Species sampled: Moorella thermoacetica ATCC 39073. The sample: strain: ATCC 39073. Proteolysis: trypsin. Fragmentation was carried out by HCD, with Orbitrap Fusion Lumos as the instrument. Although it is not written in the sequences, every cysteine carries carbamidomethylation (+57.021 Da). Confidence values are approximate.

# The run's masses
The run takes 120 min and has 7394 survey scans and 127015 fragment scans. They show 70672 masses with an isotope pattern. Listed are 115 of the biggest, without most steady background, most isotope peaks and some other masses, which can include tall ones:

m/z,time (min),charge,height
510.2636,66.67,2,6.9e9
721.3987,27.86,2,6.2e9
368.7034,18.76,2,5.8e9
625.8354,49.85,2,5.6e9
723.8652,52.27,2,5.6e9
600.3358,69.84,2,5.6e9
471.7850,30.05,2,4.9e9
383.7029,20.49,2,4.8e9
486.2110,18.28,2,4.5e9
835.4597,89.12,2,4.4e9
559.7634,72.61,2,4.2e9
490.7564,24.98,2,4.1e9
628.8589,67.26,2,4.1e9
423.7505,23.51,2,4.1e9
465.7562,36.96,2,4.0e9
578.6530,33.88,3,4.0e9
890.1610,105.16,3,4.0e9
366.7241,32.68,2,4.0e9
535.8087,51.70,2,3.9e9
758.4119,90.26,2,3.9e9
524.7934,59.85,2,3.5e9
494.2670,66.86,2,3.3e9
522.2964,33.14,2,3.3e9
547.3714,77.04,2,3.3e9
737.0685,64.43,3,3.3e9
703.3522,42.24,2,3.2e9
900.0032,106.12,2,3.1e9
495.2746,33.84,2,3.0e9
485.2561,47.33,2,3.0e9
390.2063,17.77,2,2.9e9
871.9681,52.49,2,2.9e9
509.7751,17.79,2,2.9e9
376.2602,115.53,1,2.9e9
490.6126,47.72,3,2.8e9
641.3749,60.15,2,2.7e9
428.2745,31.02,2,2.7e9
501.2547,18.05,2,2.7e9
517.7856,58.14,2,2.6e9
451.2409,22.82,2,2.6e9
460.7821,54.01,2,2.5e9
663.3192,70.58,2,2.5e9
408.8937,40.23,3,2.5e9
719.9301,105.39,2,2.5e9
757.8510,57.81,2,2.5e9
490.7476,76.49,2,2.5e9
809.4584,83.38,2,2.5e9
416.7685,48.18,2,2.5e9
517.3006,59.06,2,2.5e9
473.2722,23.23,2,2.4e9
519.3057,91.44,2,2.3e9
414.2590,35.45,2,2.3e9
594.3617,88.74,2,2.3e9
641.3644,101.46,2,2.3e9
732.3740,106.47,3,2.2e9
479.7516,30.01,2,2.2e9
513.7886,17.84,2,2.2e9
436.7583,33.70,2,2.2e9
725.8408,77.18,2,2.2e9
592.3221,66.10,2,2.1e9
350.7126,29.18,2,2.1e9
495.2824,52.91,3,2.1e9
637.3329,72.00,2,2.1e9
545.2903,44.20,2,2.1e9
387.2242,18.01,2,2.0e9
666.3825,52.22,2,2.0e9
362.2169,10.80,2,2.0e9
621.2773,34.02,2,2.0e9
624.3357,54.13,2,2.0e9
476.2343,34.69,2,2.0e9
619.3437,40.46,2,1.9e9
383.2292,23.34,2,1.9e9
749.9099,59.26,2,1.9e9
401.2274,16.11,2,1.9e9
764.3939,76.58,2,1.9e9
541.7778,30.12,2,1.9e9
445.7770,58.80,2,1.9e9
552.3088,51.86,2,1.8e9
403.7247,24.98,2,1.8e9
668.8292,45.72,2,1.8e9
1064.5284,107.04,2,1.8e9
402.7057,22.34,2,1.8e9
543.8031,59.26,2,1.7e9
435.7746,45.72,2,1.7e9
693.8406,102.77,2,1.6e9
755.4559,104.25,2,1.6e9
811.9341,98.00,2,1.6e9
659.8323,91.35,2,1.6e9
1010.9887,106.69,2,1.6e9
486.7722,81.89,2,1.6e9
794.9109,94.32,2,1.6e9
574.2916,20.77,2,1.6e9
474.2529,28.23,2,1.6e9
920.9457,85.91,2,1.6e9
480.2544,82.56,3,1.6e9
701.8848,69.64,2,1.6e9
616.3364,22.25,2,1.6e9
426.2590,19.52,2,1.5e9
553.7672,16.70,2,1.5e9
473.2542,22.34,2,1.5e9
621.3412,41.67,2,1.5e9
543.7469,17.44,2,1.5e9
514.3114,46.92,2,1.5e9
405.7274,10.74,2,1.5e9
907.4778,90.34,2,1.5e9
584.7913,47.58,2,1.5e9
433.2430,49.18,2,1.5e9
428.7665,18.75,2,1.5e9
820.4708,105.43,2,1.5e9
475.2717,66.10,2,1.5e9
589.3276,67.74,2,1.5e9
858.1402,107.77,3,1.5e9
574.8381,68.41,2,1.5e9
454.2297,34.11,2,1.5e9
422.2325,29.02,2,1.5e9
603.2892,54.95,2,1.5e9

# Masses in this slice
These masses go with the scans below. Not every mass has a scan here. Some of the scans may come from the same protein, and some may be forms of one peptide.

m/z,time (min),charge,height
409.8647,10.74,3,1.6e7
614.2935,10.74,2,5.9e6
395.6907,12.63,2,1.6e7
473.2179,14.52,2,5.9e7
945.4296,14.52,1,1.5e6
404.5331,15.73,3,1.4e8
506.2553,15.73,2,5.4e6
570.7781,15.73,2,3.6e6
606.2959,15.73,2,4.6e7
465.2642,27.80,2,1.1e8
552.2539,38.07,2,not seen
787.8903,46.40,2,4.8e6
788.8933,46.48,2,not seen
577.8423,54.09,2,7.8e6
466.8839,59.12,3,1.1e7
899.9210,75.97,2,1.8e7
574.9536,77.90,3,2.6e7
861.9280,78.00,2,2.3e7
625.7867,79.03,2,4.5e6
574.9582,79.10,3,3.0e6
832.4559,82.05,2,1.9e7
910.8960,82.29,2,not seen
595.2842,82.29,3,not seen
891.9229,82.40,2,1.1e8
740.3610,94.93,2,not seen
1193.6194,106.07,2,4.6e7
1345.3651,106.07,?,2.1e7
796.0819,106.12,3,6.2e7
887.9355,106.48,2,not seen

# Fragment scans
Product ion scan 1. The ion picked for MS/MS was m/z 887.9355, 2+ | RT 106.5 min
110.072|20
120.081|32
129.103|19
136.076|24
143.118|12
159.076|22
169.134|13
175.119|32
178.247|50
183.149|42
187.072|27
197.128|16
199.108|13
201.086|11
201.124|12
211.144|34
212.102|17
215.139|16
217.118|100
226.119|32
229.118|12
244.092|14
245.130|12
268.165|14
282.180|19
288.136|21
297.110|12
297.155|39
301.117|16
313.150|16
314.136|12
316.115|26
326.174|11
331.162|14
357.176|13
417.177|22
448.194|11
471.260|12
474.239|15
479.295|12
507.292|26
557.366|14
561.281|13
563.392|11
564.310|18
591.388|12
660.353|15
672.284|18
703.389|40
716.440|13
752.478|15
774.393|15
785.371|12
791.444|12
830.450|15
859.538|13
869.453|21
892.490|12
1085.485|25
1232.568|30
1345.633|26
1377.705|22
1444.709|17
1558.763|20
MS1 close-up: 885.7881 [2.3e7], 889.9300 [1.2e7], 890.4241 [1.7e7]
Peptide: DAEAEGVIYHFLVNPT - 99%
Fragment ions: 217.118 y2 | 331.162 y3 | 187.072 b2 | 316.115 b3 | 672.284 b7 | 785.371 b8 | 1085.485 b10 | 1232.568 b11 | 1345.633 b12 | 1444.709 b13 | 1558.763 b14 | 199.108 y2-H2O | 313.150 y3-H2O | 314.136 y3-NH3 | 159.076 a2 | 357.176 internal-AEGV | 561.281 internal-IYHF | 110.072 H immonium | 120.081 F immonium | 136.076 Y immonium

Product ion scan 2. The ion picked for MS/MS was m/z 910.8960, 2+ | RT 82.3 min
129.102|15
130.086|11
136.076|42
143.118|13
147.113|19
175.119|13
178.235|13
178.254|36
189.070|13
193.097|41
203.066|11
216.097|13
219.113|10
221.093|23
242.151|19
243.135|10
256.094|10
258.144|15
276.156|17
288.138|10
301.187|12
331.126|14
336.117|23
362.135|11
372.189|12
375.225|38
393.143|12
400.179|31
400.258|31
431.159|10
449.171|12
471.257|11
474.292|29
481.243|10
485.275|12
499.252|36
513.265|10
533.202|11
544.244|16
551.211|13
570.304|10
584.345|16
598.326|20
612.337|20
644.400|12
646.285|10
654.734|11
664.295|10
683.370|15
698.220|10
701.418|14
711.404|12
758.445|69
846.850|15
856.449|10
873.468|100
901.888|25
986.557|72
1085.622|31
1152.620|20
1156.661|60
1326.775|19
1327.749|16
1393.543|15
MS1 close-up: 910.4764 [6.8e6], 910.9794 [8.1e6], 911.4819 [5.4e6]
Peptide: MGVAGEDEGYGGFIPGVK and a calcium ion in place of two protons (+37.947 Da), position not fixed by the fragments - 35%; alternatively something unlisted - 65%
Fragment ions: 147.113 y1 | 400.258 y4 | 189.070 b2 | 288.138 b3 | 129.102 y1-H2O | 130.086 y1-NH3 | 901.888 p-H2O++ | 136.076 Y immonium

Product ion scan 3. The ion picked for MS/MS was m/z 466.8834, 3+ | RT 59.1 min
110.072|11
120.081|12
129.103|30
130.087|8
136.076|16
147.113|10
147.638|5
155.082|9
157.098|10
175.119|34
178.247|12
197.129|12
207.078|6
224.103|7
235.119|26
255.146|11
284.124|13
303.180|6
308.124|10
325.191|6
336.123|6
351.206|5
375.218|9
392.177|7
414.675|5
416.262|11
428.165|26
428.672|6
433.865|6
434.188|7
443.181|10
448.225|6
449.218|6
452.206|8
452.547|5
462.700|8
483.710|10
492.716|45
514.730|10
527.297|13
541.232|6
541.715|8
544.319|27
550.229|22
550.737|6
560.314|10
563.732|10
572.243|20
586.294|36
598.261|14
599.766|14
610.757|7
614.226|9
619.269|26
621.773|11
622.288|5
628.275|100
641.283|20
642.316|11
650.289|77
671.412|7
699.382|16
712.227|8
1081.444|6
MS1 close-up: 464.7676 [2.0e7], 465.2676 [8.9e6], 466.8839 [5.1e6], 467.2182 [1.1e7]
Peptide: VGVDVTMDQLQR with a calcium ion in place of two protons (+37.947 Da) (unlocalised) - 90%
Fragment ions: 175.119 y1 | 303.180 y2 | 416.262 y3 | 544.319 y4 | 414.675 y6++ | 514.730 y8++ | 572.243 y9++ | 621.773 y10++ | 650.289 y11++ | 433.865 y11+++ | 157.098 b2 | 527.297 y4-NH3 | 563.732 y9-NH3++ | 641.283 y11-H2O++ | 129.103 a2

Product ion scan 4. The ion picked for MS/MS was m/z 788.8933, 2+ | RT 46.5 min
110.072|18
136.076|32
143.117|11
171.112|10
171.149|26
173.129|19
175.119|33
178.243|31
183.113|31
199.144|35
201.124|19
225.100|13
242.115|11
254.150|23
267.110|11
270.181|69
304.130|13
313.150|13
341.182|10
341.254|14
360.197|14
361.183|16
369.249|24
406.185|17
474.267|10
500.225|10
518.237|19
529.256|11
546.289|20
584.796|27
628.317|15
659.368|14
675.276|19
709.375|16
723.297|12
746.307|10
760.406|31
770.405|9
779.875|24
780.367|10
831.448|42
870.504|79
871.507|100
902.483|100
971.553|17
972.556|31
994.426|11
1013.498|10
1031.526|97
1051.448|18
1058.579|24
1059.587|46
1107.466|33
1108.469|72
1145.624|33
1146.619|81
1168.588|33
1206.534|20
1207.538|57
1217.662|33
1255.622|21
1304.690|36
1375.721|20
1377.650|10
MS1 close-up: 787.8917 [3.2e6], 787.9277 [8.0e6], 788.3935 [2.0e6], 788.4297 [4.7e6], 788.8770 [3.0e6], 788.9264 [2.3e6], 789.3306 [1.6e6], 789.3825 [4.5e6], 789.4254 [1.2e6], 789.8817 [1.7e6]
Peptide: VVAVVGGGNVAMDCAR isolated at M+2 - 80%; alternatively VVAVVGGGN[+0.9840]VAMDCAR isolated at M+1 - 5%; alternatively something unlisted - 15%
The 1 Da shift has two readings: isotope or deamidation.
Fragment ions under the best match: 175.119 y1 | 406.185 y3 | 723.297 y6 | 1107.466 y11 | 1206.534 y12 | 199.144 b2 | 270.181 b3 | 369.249 b4 | 171.149 a2 | 341.254 a4 | 1108.469 y11 isotope | 1207.538 y12 isotope

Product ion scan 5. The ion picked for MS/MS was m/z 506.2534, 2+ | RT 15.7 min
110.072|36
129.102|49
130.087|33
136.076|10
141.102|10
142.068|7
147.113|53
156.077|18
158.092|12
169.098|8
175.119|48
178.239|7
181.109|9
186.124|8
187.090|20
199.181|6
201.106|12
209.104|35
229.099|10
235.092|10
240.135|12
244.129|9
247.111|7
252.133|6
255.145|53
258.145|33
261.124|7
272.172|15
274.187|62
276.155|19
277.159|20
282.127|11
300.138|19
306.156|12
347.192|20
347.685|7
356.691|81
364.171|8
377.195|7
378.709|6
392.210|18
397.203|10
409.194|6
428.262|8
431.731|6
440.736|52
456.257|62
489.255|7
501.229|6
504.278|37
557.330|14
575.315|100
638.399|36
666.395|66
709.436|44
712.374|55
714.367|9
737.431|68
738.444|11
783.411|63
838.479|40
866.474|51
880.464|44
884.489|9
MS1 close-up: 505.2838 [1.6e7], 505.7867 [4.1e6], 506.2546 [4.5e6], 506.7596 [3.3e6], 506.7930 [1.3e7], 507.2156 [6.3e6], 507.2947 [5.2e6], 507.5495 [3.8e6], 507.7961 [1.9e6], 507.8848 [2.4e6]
Peptide: MPAHATEVR - 99%
Fragment ions: 175.119 y1 | 274.187 y2 | 504.278 y4 | 575.315 y5 | 712.374 y6 | 356.691 y6++ | 783.411 y7 | 392.210 y7++ | 880.464 y8 | 440.736 y8++ | 229.099 b2 | 300.138 b3 | 158.092 y1-NH3 | 244.129 y4-NH3++ | 347.685 y6-H2O++ | 431.731 y8-H2O++ | 282.127 b3-H2O | 201.106 a2 | 141.102 internal-PA-CO | 169.098 internal-PA | 181.109 internal-AH-CO | 209.104 internal-AH | 306.156 internal-PAH | 377.195 internal-PAHA | 110.072 H immonium

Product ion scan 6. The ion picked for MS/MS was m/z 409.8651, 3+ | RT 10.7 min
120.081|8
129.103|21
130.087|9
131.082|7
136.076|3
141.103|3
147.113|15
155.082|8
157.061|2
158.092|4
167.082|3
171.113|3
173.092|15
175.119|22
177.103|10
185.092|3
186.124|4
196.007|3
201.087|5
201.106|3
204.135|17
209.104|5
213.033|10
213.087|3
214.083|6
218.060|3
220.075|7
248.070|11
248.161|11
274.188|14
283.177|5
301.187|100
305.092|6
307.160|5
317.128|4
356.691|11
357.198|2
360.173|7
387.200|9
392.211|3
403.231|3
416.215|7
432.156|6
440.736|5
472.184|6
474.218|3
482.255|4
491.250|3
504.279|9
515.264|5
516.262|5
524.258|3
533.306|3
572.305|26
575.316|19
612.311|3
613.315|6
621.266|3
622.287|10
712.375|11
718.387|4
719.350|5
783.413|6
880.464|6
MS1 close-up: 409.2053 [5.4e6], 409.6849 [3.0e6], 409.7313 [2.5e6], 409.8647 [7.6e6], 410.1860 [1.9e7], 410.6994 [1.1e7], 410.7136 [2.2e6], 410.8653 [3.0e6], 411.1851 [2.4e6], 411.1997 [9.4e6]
Against scan 5, the neutral mass is about 216.08 Da heavier. The peaks in common include scan 5's y4, y5, y6, y6++, y7, y7++, y8 and y8++.
Peptide: AEM[+15.9949]PAHATEVR - 99%
Fragment ions: 175.119 y1 | 274.188 y2 | 403.231 y3 | 504.279 y4 | 575.316 y5 | 712.375 y6 | 356.691 y6++ | 783.413 y7 | 392.211 y7++ | 880.464 y8 | 440.736 y8++ | 201.087 b2 | 158.092 y1-NH3 | 173.092 a2
Another precursor seems to contribute: SCGVDPGK (2+, m/z 410.19): 147.113 y1 | 204.135 y2 | 248.070 b2 | 301.187 y3 | 305.092 b3 | 416.215 y4 | 572.305 y6

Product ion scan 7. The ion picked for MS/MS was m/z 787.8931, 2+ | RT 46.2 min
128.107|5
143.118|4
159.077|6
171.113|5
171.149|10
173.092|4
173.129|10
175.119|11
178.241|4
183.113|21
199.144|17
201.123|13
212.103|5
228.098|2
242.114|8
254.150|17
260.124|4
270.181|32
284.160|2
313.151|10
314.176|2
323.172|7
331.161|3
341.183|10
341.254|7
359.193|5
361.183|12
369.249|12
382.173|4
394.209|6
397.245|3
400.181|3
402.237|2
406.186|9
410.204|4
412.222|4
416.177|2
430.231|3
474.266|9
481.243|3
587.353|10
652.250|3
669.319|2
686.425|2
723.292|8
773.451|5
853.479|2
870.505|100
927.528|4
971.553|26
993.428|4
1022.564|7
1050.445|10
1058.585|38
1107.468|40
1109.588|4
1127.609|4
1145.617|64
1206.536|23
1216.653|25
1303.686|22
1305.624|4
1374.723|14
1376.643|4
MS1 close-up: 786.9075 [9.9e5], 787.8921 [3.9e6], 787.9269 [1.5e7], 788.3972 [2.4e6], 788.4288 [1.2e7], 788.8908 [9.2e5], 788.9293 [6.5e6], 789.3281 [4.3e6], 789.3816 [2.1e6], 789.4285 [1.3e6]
Peptide: VVAVVGGGNVAMDCAR - 99%
Fragment ions: 175.119 y1 | 406.186 y3 | 652.250 y5 | 723.292 y6 | 993.428 y9 | 1050.445 y10 | 1107.468 y11 | 1206.536 y12 | 1376.643 y14 | 199.144 b2 | 270.181 b3 | 369.249 b4 | 171.149 a2 | 341.254 a4

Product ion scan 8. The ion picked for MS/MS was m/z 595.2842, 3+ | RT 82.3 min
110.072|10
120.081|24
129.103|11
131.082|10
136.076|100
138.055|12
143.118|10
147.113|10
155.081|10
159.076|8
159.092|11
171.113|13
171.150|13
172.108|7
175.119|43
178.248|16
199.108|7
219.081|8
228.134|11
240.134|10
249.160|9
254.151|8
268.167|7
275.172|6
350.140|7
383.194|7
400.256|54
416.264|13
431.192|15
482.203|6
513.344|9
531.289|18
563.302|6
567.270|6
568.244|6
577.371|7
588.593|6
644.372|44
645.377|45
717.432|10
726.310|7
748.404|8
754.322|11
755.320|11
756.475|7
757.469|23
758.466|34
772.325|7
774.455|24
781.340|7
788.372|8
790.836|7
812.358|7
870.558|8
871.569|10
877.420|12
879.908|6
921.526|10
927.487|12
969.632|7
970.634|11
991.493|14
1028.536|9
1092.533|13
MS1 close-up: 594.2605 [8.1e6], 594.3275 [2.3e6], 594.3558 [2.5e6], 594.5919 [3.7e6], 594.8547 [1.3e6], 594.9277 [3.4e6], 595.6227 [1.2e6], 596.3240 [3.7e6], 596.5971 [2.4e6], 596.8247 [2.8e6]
Peptide: MGVAGEDEGYGGFIPGVK isolated at M+1 - 90%
Fragment ions: 147.113 y1 | 400.256 y4 | 513.344 y5 | 717.432 y7 | 774.455 y8 | 129.103 y1-H2O | 228.134 internal-GVA | 254.151 internal-PGV | 268.167 internal-IPG | 120.081 F immonium | 136.076 Y immonium

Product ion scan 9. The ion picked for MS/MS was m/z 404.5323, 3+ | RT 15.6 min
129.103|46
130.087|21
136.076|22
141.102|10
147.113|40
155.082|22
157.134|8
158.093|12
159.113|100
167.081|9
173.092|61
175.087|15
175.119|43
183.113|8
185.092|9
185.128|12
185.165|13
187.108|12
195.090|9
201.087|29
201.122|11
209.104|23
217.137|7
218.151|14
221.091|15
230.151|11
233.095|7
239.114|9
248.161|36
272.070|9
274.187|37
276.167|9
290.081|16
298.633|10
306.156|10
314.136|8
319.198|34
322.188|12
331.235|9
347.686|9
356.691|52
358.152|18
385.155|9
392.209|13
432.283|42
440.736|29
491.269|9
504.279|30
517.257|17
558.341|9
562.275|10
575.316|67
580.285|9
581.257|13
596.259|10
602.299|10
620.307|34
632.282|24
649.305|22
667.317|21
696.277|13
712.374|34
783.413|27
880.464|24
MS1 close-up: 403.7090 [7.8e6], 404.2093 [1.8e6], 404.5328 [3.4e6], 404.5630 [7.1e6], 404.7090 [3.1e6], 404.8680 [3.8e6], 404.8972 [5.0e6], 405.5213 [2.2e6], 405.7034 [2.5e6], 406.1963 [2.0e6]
Against scan 6, this peptide measures about 16.00 Da lighter. The peaks in common include scan 6's y4, y5, y6, y6++, y7, y7++, y8 and y8++.
Peptide: AEMPAHATEVR - 99%
Fragment ions: 175.119 y1 | 274.187 y2 | 504.279 y4 | 575.316 y5 | 712.374 y6 | 356.691 y6++ | 783.413 y7 | 392.209 y7++ | 880.464 y8 | 440.736 y8++ | 201.087 b2 | 158.093 y1-NH3 | 347.686 y6-H2O++ | 173.092 a2 | 306.156 internal-PAH

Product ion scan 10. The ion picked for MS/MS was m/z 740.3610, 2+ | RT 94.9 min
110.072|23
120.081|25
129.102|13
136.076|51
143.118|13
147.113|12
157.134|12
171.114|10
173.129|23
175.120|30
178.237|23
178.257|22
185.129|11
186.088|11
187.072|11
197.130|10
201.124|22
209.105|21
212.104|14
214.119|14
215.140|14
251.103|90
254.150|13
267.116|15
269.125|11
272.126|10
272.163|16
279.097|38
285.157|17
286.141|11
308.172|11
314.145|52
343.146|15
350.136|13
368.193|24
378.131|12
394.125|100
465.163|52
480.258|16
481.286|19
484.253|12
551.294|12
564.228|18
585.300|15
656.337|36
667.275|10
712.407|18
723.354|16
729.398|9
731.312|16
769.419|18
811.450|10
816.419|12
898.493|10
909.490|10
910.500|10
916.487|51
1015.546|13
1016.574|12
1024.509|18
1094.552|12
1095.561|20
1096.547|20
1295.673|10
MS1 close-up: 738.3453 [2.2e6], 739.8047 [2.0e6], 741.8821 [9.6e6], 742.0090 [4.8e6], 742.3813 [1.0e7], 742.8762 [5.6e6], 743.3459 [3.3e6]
Peptide: DYDAVFIATGLHAS - 99%
Fragment ions: 314.145 y3 | 484.253 y5 | 585.300 y6 | 656.337 y7 | 769.419 y8 | 916.487 y9 | 1015.546 y10 | 279.097 b2 | 394.125 b3 | 465.163 b4 | 564.228 b5 | 898.493 y9-H2O | 251.103 a2 | 143.118 internal-AV-CO | 157.134 internal-IA-CO | 171.114 internal-AV | 185.129 internal-IA | 187.072 internal-DA | 209.105 internal-HA | 286.141 internal-DAV | 308.172 internal-GLH | 350.136 internal-YDA | 110.072 H immonium | 120.081 F immonium | 136.076 Y immonium

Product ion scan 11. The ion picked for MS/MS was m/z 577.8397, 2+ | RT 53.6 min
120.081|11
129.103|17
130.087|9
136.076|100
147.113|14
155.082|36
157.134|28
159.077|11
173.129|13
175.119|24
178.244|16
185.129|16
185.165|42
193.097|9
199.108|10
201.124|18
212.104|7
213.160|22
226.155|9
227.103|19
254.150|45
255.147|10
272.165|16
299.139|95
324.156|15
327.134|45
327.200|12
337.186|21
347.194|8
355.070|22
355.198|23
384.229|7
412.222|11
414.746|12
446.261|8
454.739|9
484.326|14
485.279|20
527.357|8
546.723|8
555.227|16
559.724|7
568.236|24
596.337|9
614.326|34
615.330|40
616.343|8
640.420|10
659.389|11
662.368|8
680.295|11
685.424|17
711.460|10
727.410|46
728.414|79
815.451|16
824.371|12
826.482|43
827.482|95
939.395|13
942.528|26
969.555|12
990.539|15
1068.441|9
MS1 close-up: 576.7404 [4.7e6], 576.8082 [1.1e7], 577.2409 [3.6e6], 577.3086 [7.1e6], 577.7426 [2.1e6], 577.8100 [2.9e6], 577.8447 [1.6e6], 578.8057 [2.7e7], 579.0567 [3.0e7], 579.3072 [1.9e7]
Peptide: LVNPTALVAEK - 70%; alternatively something unlisted - 30%
Fragment ions: 147.113 y1 | 347.194 y3 | 446.261 y4 | 414.746 y8++ | 942.528 y9 | 213.160 b2 | 327.200 b3 | 596.337 b6 | 129.103 y1-H2O | 130.087 y1-NH3 | 185.165 a2

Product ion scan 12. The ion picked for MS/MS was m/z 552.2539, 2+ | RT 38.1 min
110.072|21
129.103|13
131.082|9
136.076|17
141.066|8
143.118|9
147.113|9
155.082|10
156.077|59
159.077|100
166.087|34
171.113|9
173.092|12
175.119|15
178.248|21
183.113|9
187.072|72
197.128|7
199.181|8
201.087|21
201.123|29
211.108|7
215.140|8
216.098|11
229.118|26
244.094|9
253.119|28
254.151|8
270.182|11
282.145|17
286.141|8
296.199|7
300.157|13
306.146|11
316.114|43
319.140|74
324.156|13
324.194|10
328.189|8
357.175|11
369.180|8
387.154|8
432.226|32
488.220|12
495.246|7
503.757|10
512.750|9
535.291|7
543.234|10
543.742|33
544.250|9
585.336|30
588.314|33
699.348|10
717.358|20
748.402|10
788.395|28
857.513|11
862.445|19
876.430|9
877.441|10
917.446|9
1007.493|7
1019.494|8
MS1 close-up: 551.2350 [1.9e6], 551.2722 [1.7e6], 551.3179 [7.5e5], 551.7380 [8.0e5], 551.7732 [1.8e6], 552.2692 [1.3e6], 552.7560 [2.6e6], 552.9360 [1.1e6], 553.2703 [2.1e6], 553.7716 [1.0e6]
Peptide: DAEAEGVIYH - 99%
Fragment ions: 156.077 y1 | 319.140 y2 | 432.226 y3 | 588.314 y5 | 717.358 y6 | 788.395 y7 | 917.446 y8 | 187.072 b2 | 316.114 b3 | 387.154 b4 | 699.348 y6-H2O | 159.077 a2 | 543.742 p-NH3++ | 173.092 internal-AE-CO | 201.087 internal-AE | 270.182 internal-GVI | 286.141 internal-EGV | 357.175 internal-AEGV | 110.072 H immonium | 136.076 Y immonium

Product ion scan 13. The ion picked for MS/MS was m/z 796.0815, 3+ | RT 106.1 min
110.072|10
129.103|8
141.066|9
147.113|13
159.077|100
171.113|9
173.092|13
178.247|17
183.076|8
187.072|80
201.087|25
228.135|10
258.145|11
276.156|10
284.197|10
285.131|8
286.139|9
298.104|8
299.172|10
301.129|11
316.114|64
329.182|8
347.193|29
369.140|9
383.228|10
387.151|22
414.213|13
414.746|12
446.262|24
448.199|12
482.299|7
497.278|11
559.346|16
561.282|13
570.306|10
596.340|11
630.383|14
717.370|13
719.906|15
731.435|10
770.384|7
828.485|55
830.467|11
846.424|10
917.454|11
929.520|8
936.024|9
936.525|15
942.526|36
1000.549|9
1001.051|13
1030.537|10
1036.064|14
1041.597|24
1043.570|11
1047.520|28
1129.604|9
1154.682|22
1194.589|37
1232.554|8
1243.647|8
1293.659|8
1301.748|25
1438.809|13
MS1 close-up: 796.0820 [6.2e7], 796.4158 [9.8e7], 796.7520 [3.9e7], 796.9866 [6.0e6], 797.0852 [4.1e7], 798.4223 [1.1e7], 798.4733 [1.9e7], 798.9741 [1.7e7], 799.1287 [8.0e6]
Compared with scan 1, this peptide measures about 611.37 Da heavier. The peaks in common include scan 1's b2, b3 and b11. Shifted by that mass: that scan's y2 to 828.485 (y8 here), y3 to 942.526 (y9 here).
Peptide: DAEAEGVIYHFLVNPTALVAEK - 99%
Fragment ions: 147.113 y1 | 276.156 y2 | 347.193 y3 | 446.262 y4 | 559.346 y5 | 630.383 y6 | 731.435 y7 | 828.485 y8 | 414.746 y8++ | 942.526 y9 | 1041.597 y10 | 1154.682 y11 | 1301.748 y12 | 1438.809 y13 | 719.906 y13++ | 936.024 y17++ | 1000.549 y18++ | 1036.064 y19++ | 187.072 b2 | 316.114 b3 | 387.151 b4 | 1232.554 b11 | 129.103 y1-H2O | 258.145 y2-H2O | 329.182 y3-H2O | 298.104 b3-H2O | 369.140 b4-H2O | 159.077 a2 | 171.113 internal-VA | 173.092 internal-TA | 183.076 internal-AE-H2O | 201.087 internal-AE | 284.197 internal-ALV | 286.139 internal-EGV | 301.129 internal-YH | 383.228 internal-PTAL | 414.213 internal-IYH | 448.199 internal-YHF | 482.299 internal-PTALV | 561.282 internal-IYHF | 110.072 H immonium | 936.525 y17++ isotope | 1001.051 y18++ isotope

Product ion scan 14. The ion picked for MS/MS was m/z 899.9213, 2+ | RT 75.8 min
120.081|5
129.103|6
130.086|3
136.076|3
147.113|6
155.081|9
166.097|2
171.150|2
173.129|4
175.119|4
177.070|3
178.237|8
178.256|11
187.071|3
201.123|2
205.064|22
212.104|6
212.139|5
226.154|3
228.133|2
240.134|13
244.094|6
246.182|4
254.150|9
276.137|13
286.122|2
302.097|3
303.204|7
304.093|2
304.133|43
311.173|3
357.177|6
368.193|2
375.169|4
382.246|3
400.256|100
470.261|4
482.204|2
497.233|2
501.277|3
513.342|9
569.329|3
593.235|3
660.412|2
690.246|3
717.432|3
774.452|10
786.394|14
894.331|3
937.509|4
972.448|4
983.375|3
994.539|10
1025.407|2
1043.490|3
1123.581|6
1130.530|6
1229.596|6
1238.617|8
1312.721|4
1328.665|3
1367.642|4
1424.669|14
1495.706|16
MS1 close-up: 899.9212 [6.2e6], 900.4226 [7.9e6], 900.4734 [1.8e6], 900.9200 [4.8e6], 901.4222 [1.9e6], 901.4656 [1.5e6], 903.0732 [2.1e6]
Peptide: M[+15.9949]GVAGEDEGYGGFIPGVK - 99%
Fragment ions: 147.113 y1 | 246.182 y2 | 303.204 y3 | 400.256 y4 | 513.342 y5 | 660.412 y6 | 717.432 y7 | 774.452 y8 | 937.509 y9 | 994.539 y10 | 1123.581 y11 | 1238.617 y12 | 1367.642 y13 | 1424.669 y14 | 1495.706 y15 | 205.064 b2 | 304.133 b3 | 375.169 b4 | 129.103 y1-H2O | 130.086 y1-NH3 | 382.246 y4-H2O | 240.134 b3-CH4SO | 286.122 b3-H2O | 311.173 b4-CH4SO | 368.193 b5-CH4SO | 497.233 b6-CH4SO | 177.070 a2 | 276.137 a3 | 155.081 internal-PG | 187.071 internal-GE | 228.133 internal-GVA | 254.150 internal-PGV | 302.097 internal-GED | 357.177 internal-VAGE | 120.081 F immonium | 136.076 Y immonium

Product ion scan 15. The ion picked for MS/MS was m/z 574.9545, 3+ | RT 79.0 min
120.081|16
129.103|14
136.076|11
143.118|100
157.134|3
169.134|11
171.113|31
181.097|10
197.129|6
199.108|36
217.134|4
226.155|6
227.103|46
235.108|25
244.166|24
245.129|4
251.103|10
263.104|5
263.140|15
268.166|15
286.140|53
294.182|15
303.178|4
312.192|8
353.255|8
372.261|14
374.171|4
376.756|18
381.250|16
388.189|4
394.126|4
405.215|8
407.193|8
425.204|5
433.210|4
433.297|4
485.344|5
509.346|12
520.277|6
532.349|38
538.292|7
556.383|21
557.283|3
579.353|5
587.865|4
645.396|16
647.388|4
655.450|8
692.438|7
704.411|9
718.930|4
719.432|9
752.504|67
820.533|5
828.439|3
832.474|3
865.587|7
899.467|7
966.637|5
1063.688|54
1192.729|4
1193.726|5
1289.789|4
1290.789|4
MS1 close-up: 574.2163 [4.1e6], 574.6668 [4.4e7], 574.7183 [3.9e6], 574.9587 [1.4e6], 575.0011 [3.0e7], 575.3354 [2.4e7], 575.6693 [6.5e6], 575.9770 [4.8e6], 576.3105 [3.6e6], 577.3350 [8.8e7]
Compared with scan 10, the neutral mass is about 243.13 Da heavier. The peaks in common include that scan's b3. Moved by the same mass: that scan's y3 to 557.283 (y5 here), y6 to 828.439 (y8 here), y7 to 899.467 (y9 here).
Peptide: DYDAVFIATGLHASSR - 90%
Fragment ions: 557.283 y5 | 828.439 y8 | 899.467 y9 | 394.126 b3 | 245.129 y2-NH3 | 251.103 a2 | 120.081 F immonium | 136.076 Y immonium
Another precursor seems to contribute: GIDFPEPTLPVAIKPK (3+, m/z 574.67): 171.113 b2 | 244.166 y2 | 286.140 b3 | 372.261 y3 | 433.210 b4 | 485.344 y4 | 556.383 y5 | 655.450 y6 | 752.504 y7 | 865.587 y8 | 966.637 y9 | 1063.688 y10 | 1192.729 y11 | 1289.789 y12

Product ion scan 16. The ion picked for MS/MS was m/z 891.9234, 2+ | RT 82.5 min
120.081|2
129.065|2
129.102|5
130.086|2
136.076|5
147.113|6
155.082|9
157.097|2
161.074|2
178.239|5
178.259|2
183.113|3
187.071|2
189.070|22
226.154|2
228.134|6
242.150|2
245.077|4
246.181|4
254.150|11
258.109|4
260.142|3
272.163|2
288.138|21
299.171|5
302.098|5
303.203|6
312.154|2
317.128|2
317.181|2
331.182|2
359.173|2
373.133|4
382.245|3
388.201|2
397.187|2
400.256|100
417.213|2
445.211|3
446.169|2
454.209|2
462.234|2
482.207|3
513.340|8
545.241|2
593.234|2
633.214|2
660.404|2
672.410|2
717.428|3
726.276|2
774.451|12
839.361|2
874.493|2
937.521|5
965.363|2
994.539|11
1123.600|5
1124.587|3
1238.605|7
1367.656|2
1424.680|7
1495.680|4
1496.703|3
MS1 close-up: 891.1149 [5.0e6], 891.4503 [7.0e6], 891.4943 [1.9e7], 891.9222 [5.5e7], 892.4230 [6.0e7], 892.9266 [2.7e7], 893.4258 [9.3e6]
Relative to scan 14, this peptide measures about 16.00 Da lighter. Shared peaks include scan 14's y6, y7, y8, y9, y10, y12, y13 and y14. Moved by the same mass: scan 14's b2 to 189.070, b3 to 288.138, b4 to 359.173.
Peptide: MGVAGEDEGYGGFIPGVK - 99%
Fragment ions: 147.113 y1 | 246.181 y2 | 303.203 y3 | 400.256 y4 | 513.340 y5 | 660.404 y6 | 717.428 y7 | 774.451 y8 | 937.521 y9 | 994.539 y10 | 1238.605 y12 | 1367.656 y13 | 1424.680 y14 | 189.070 b2 | 288.138 b3 | 359.173 b4 | 545.241 b6 | 129.102 y1-H2O | 130.086 y1-NH3 | 382.245 y4-H2O | 161.074 a2 | 260.142 a3 | 331.182 a4 | 129.065 internal-AG | 155.082 internal-PG | 157.097 internal-GV | 187.071 internal-GE | 228.134 internal-GVA | 245.077 internal-ED | 254.150 internal-PGV | 258.109 internal-AGE | 302.098 internal-GED | 373.133 internal-AGED | 120.081 F immonium | 136.076 Y immonium

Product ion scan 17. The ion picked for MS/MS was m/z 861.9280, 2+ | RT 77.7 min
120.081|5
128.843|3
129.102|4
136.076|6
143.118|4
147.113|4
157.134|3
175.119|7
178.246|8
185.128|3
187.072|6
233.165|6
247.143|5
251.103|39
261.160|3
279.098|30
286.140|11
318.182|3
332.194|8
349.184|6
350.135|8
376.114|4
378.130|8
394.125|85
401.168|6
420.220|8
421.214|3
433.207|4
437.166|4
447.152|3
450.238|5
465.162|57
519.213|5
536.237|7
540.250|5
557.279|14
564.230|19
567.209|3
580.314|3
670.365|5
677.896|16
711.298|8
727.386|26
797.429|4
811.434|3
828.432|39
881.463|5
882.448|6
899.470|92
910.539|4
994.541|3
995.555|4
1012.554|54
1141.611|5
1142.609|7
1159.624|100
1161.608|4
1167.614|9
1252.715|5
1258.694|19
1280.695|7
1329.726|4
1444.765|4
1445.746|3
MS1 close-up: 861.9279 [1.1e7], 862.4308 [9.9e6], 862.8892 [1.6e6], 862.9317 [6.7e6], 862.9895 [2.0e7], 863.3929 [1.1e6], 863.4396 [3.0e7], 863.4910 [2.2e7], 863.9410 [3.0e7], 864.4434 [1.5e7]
The same neutral mass as scan 15, at another charge. The peaks in common include that scan's b3, y5, y8 and y9.
Peptide: DYDAVFIATGLHASSR - 99%
Fragment ions: 175.119 y1 | 349.184 y3 | 420.220 y4 | 557.279 y5 | 670.365 y6 | 727.386 y7 | 828.432 y8 | 899.470 y9 | 450.238 y9++ | 1012.554 y10 | 1159.624 y11 | 580.314 y11++ | 1258.694 y12 | 1329.726 y13 | 1444.765 y14 | 279.098 b2 | 394.125 b3 | 465.162 b4 | 564.230 b5 | 711.298 b6 | 540.250 y5-NH3 | 881.463 y9-H2O | 882.448 y9-NH3 | 994.541 y10-H2O | 1141.611 y11-H2O | 376.114 b3-H2O | 447.152 b4-H2O | 251.103 a2 | 437.166 a4 | 536.237 a5 | 157.134 internal-IA-CO | 185.128 internal-IA | 187.072 internal-DA | 233.165 internal-FI-CO | 247.143 internal-VF | 261.160 internal-FI | 286.140 internal-DAV | 318.182 internal-AVF | 332.194 internal-FIA | 350.135 internal-YDA | 433.207 internal-DAVF | 120.081 F immonium | 136.076 Y immonium | 1142.609 y11-H2O isotope

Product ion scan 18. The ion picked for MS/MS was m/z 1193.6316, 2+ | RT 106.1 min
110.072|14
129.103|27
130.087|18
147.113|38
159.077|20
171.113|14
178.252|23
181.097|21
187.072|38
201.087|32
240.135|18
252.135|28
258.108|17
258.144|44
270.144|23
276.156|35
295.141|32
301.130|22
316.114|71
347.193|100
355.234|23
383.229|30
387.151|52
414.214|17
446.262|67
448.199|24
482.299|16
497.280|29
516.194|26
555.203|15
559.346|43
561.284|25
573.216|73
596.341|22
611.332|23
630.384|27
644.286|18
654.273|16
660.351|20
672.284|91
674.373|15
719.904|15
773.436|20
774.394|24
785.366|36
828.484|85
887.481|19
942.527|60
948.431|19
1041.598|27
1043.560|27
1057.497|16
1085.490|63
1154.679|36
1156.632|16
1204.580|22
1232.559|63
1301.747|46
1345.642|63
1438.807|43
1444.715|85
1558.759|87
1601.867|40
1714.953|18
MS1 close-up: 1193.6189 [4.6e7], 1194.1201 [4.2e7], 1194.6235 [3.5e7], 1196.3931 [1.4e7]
Same neutral mass as scan 13, at another charge and at about the same time. The peaks in common include scan 13's y6, y8, y9, y10, y11, y12, y13 and y13++.
Peptide: DAEAEGVIYHFLVNPTALVAEK - 90%
Fragment ions: 147.113 y1 | 276.156 y2 | 347.193 y3 | 446.262 y4 | 559.346 y5 | 630.384 y6 | 828.484 y8 | 942.527 y9 | 1041.598 y10 | 1154.679 y11 | 1301.747 y12 | 1438.807 y13 | 719.904 y13++ | 1601.867 y14 | 1714.953 y15 | 187.072 b2 | 316.114 b3 | 387.151 b4 | 516.194 b5 | 573.216 b6 | 672.284 b7 | 785.366 b8 | 948.431 b9 | 1085.490 b10 | 1232.559 b11 | 1345.642 b12 | 1444.715 b13 | 1558.759 b14 | 129.103 y1-H2O | 130.087 y1-NH3 | 258.144 y2-H2O | 555.203 b6-H2O | 654.273 b7-H2O | 159.077 a2 | 644.286 a7 | 1057.497 a10 | 171.113 internal-VA | 201.087 internal-AE | 252.135 internal-PTA-H2O | 258.108 internal-AEG | 270.144 internal-PTA | 301.130 internal-YH | 355.234 internal-ALVA | 383.229 internal-PTAL | 414.214 internal-IYH | 448.199 internal-YHF | 482.299 internal-PTALV | 561.284 internal-IYHF | 110.072 H immonium

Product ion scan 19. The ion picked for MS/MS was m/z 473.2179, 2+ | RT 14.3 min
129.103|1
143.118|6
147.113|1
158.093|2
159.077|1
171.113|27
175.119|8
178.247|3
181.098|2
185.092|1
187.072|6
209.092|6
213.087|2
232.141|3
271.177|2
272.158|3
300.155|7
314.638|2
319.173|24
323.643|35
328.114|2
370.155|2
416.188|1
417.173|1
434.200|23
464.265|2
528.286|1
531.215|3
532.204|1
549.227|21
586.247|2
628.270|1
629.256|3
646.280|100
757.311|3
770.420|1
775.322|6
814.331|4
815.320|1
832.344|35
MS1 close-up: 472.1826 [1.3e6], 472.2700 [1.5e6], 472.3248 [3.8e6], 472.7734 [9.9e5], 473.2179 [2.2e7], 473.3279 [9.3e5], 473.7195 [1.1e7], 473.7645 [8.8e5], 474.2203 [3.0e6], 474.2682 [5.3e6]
Peptide: LGEPDDSGR - 99%
Fragment ions: 175.119 y1 | 232.141 y2 | 319.173 y3 | 434.200 y4 | 549.227 y5 | 646.280 y6 | 323.643 y6++ | 775.322 y7 | 832.344 y8 | 171.113 b2 | 300.155 b3 | 158.093 y1-NH3 | 416.188 y4-H2O | 417.173 y4-NH3 | 209.092 y4-NH3++ | 531.215 y5-H2O | 532.204 y5-NH3 | 628.270 y6-H2O | 629.256 y6-NH3 | 314.638 y6-H2O++ | 757.311 y7-H2O | 814.331 y8-H2O | 815.320 y8-NH3 | 143.118 a2 | 272.158 a3 | 159.077 internal-GE-CO | 185.092 internal-PD-CO | 187.072 internal-GE | 213.087 internal-PD | 328.114 internal-PDD

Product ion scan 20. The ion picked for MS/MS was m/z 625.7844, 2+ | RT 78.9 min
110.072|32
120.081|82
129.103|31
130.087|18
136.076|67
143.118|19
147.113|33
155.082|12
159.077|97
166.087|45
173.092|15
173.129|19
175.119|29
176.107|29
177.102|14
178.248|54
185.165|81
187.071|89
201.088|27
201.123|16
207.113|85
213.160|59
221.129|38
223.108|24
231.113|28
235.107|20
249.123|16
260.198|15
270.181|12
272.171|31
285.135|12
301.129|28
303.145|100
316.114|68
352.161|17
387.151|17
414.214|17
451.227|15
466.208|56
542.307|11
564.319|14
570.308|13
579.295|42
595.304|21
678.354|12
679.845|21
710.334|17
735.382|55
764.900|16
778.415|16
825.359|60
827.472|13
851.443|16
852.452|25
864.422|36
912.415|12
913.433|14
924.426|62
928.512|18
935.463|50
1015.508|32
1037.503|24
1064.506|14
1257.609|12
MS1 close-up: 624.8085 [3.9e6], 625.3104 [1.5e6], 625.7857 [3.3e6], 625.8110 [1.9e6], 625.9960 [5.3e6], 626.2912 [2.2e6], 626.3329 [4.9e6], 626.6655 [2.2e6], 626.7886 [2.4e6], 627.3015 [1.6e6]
Relative to scan 12, the neutral mass is about 147.06 Da heavier. The peaks in common include scan 12's b2, b3 and b4. Moved by the same mass: that scan's y1 to 303.145 (y2 here), y2 to 466.208 (y3 here), y3 to 579.295 (y4 here), y5 to 735.382 (y6 here), y6 to 864.422 (y7 here).
Peptide: DAEAEGVIYHF - 90%
Fragment ions: 166.087 y1 | 303.145 y2 | 466.208 y3 | 579.295 y4 | 735.382 y6 | 864.422 y7 | 935.463 y8 | 1064.506 y9 | 187.071 b2 | 316.114 b3 | 387.151 b4 | 285.135 y2-H2O | 159.077 a2 | 173.092 internal-AE-CO | 185.165 internal-VI-CO | 201.088 internal-AE | 213.160 internal-VI | 270.181 internal-GVI | 301.129 internal-YH | 414.214 internal-IYH | 110.072 H immonium | 120.081 F immonium | 136.076 Y immonium

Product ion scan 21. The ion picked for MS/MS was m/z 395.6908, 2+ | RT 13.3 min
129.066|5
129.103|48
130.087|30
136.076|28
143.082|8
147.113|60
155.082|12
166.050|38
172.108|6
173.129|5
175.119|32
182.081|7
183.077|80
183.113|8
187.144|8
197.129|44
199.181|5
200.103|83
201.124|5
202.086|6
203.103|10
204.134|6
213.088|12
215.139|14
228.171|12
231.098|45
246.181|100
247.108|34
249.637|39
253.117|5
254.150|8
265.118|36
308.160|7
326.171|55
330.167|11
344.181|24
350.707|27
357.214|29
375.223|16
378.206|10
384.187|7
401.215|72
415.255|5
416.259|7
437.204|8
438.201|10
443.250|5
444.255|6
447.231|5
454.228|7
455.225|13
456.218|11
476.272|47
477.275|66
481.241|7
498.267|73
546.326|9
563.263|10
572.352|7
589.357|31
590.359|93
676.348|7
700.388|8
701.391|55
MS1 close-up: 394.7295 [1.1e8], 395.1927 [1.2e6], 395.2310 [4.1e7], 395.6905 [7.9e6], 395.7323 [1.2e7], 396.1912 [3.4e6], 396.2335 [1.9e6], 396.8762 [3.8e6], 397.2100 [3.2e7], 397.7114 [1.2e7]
Peptide: unassigned

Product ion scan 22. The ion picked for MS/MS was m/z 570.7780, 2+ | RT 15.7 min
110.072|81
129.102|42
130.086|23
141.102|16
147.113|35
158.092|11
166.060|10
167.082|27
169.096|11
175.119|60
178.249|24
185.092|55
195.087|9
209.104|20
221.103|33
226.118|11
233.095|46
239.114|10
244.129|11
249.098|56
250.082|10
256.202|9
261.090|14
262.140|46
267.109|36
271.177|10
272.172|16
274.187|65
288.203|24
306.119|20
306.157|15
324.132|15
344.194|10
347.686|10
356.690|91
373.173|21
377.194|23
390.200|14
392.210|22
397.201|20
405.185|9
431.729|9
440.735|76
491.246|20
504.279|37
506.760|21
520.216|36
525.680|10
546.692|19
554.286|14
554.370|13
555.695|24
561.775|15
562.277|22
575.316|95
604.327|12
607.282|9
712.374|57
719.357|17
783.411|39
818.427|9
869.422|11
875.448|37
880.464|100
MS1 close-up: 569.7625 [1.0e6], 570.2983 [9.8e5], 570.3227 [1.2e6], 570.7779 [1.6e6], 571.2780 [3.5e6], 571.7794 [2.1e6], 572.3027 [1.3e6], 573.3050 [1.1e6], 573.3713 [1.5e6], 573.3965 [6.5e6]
Relative to scan 9, the neutral mass is about 71.03 Da lighter. The two peak together, so the shorter may have broken off the longer in the ion source. Recurring here: scan 9's y4, y5, y6, y6++, y7, y7++, y8 and y8++.
Peptide: EMPAHATEVR - 99%
Fragment ions: 175.119 y1 | 274.187 y2 | 504.279 y4 | 575.316 y5 | 712.374 y6 | 356.690 y6++ | 783.411 y7 | 392.210 y7++ | 880.464 y8 | 440.735 y8++ | 261.090 b2 | 158.092 y1-NH3 | 347.686 y6-H2O++ | 431.729 y8-H2O++ | 233.095 a2 | 561.775 p-H2O++ | 141.102 internal-PA-CO | 169.096 internal-PA | 209.104 internal-AH | 306.157 internal-PAH | 377.194 internal-PAHA | 607.282 internal-PAHATE | 110.072 H immonium

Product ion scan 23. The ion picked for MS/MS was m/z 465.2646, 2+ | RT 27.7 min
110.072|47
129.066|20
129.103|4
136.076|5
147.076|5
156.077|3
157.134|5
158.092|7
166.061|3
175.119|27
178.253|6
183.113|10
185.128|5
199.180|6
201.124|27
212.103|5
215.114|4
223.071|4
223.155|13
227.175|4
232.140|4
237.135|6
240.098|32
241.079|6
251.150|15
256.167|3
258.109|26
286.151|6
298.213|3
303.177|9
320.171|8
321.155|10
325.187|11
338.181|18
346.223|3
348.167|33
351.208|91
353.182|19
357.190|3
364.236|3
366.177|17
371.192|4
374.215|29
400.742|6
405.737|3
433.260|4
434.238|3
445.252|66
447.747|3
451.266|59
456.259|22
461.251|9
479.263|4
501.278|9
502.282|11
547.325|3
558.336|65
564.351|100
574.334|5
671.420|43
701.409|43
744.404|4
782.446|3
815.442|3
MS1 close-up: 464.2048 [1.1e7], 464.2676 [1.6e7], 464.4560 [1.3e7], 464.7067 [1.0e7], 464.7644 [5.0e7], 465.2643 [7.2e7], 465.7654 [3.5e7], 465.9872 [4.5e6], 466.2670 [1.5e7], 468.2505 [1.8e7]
Peptide: EVHLIYR - 99%
Fragment ions: 175.119 y1 | 338.181 y2 | 451.266 y3 | 564.351 y4 | 701.409 y5 | 351.208 y5++ | 400.742 y6++ | 366.177 b3 | 479.263 b4 | 158.092 y1-NH3 | 320.171 y2-H2O | 321.155 y2-NH3 | 434.238 y3-NH3 | 547.325 y4-NH3 | 348.167 b3-H2O | 461.251 b4-H2O | 574.334 b5-H2O | 201.124 a2 | 456.259 p-H2O++ | 199.180 internal-LI-CO | 223.155 internal-HL-CO | 227.175 internal-LI | 237.135 internal-VH | 251.150 internal-HL | 364.236 internal-HLI | 110.072 H immonium | 136.076 Y immonium
Another precursor seems to contribute: EQILAAAGR (2+, m/z 464.76): 232.140 y2 | 258.109 b2 | 303.177 y3 | 371.192 b3 | 374.215 y4 | 445.252 y5 | 558.336 y6 | 671.420 y7

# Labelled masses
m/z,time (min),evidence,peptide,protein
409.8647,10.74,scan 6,AEM[+15.9949]PAHATEVR,fdhB
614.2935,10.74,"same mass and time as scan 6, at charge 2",AEM[+15.9949]PAHATEVR,fdhB
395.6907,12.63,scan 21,unknown,-
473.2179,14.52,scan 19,LGEPDDSGR,fdhB
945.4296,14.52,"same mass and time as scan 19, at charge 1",LGEPDDSGR,fdhB
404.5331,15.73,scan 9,AEMPAHATEVR,fdhB
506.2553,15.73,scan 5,MPAHATEVR,fdhB
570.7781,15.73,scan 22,EMPAHATEVR,fdhB
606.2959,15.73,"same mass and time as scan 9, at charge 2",AEMPAHATEVR,fdhB
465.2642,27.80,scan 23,EVHLIYR,fdhB
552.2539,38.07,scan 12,DAEAEGVIYH,fdhB
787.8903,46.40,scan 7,VVAVVGGGNVAMDCAR,fdhB
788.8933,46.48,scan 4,VVAVVGGGNVAMDCAR isolated at M+2 (uncertain),fdhB
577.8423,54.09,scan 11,LVNPTALVAEK (uncertain),"fdhB, if the peptide is right"
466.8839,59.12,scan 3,"VGVDVTMDQLQR plus a calcium ion in place of two protons (+37.947 Da), site not determined",fdhB
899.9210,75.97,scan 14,M[+15.9949]GVAGEDEGYGGFIPGVK,fdhB
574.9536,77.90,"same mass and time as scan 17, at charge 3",DYDAVFIATGLHASSR,fdhB
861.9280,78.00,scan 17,DYDAVFIATGLHASSR,fdhB
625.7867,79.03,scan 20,DAEAEGVIYHF,fdhB
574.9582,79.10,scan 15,DYDAVFIATGLHASSR,fdhB
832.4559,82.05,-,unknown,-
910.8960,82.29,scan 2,"MGVAGEDEGYGGFIPGVK and a calcium ion in place of two protons (+37.947 Da), position not fixed by the fragments (only a guess)","fdhB, if the peptide is right"
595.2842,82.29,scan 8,MGVAGEDEGYGGFIPGVK isolated at M+1,fdhB
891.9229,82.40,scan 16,MGVAGEDEGYGGFIPGVK,fdhB
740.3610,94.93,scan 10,DYDAVFIATGLHAS,fdhB
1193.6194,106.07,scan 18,DAEAEGVIYHFLVNPTALVAEK,fdhB
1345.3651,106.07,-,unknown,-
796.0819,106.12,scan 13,DAEAEGVIYHFLVNPTALVAEK,fdhB
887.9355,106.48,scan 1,DAEAEGVIYHFLVNPT,fdhB

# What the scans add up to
- Scans 1, 3, 4, 5, 6, 7, 8, 9, 10, 12, 13, 14, 15, 16, 17, 18, 19, 20, 22 and 23: 14 peptides of NADP(+)-dependent formate dehydrogenase subunit beta (fdhB, P77907). These scans cover residues 380-425, 442-457, 466-472, 476-508 and 521-529 of its 707 residues. Scans 2 and 11 may belong here too.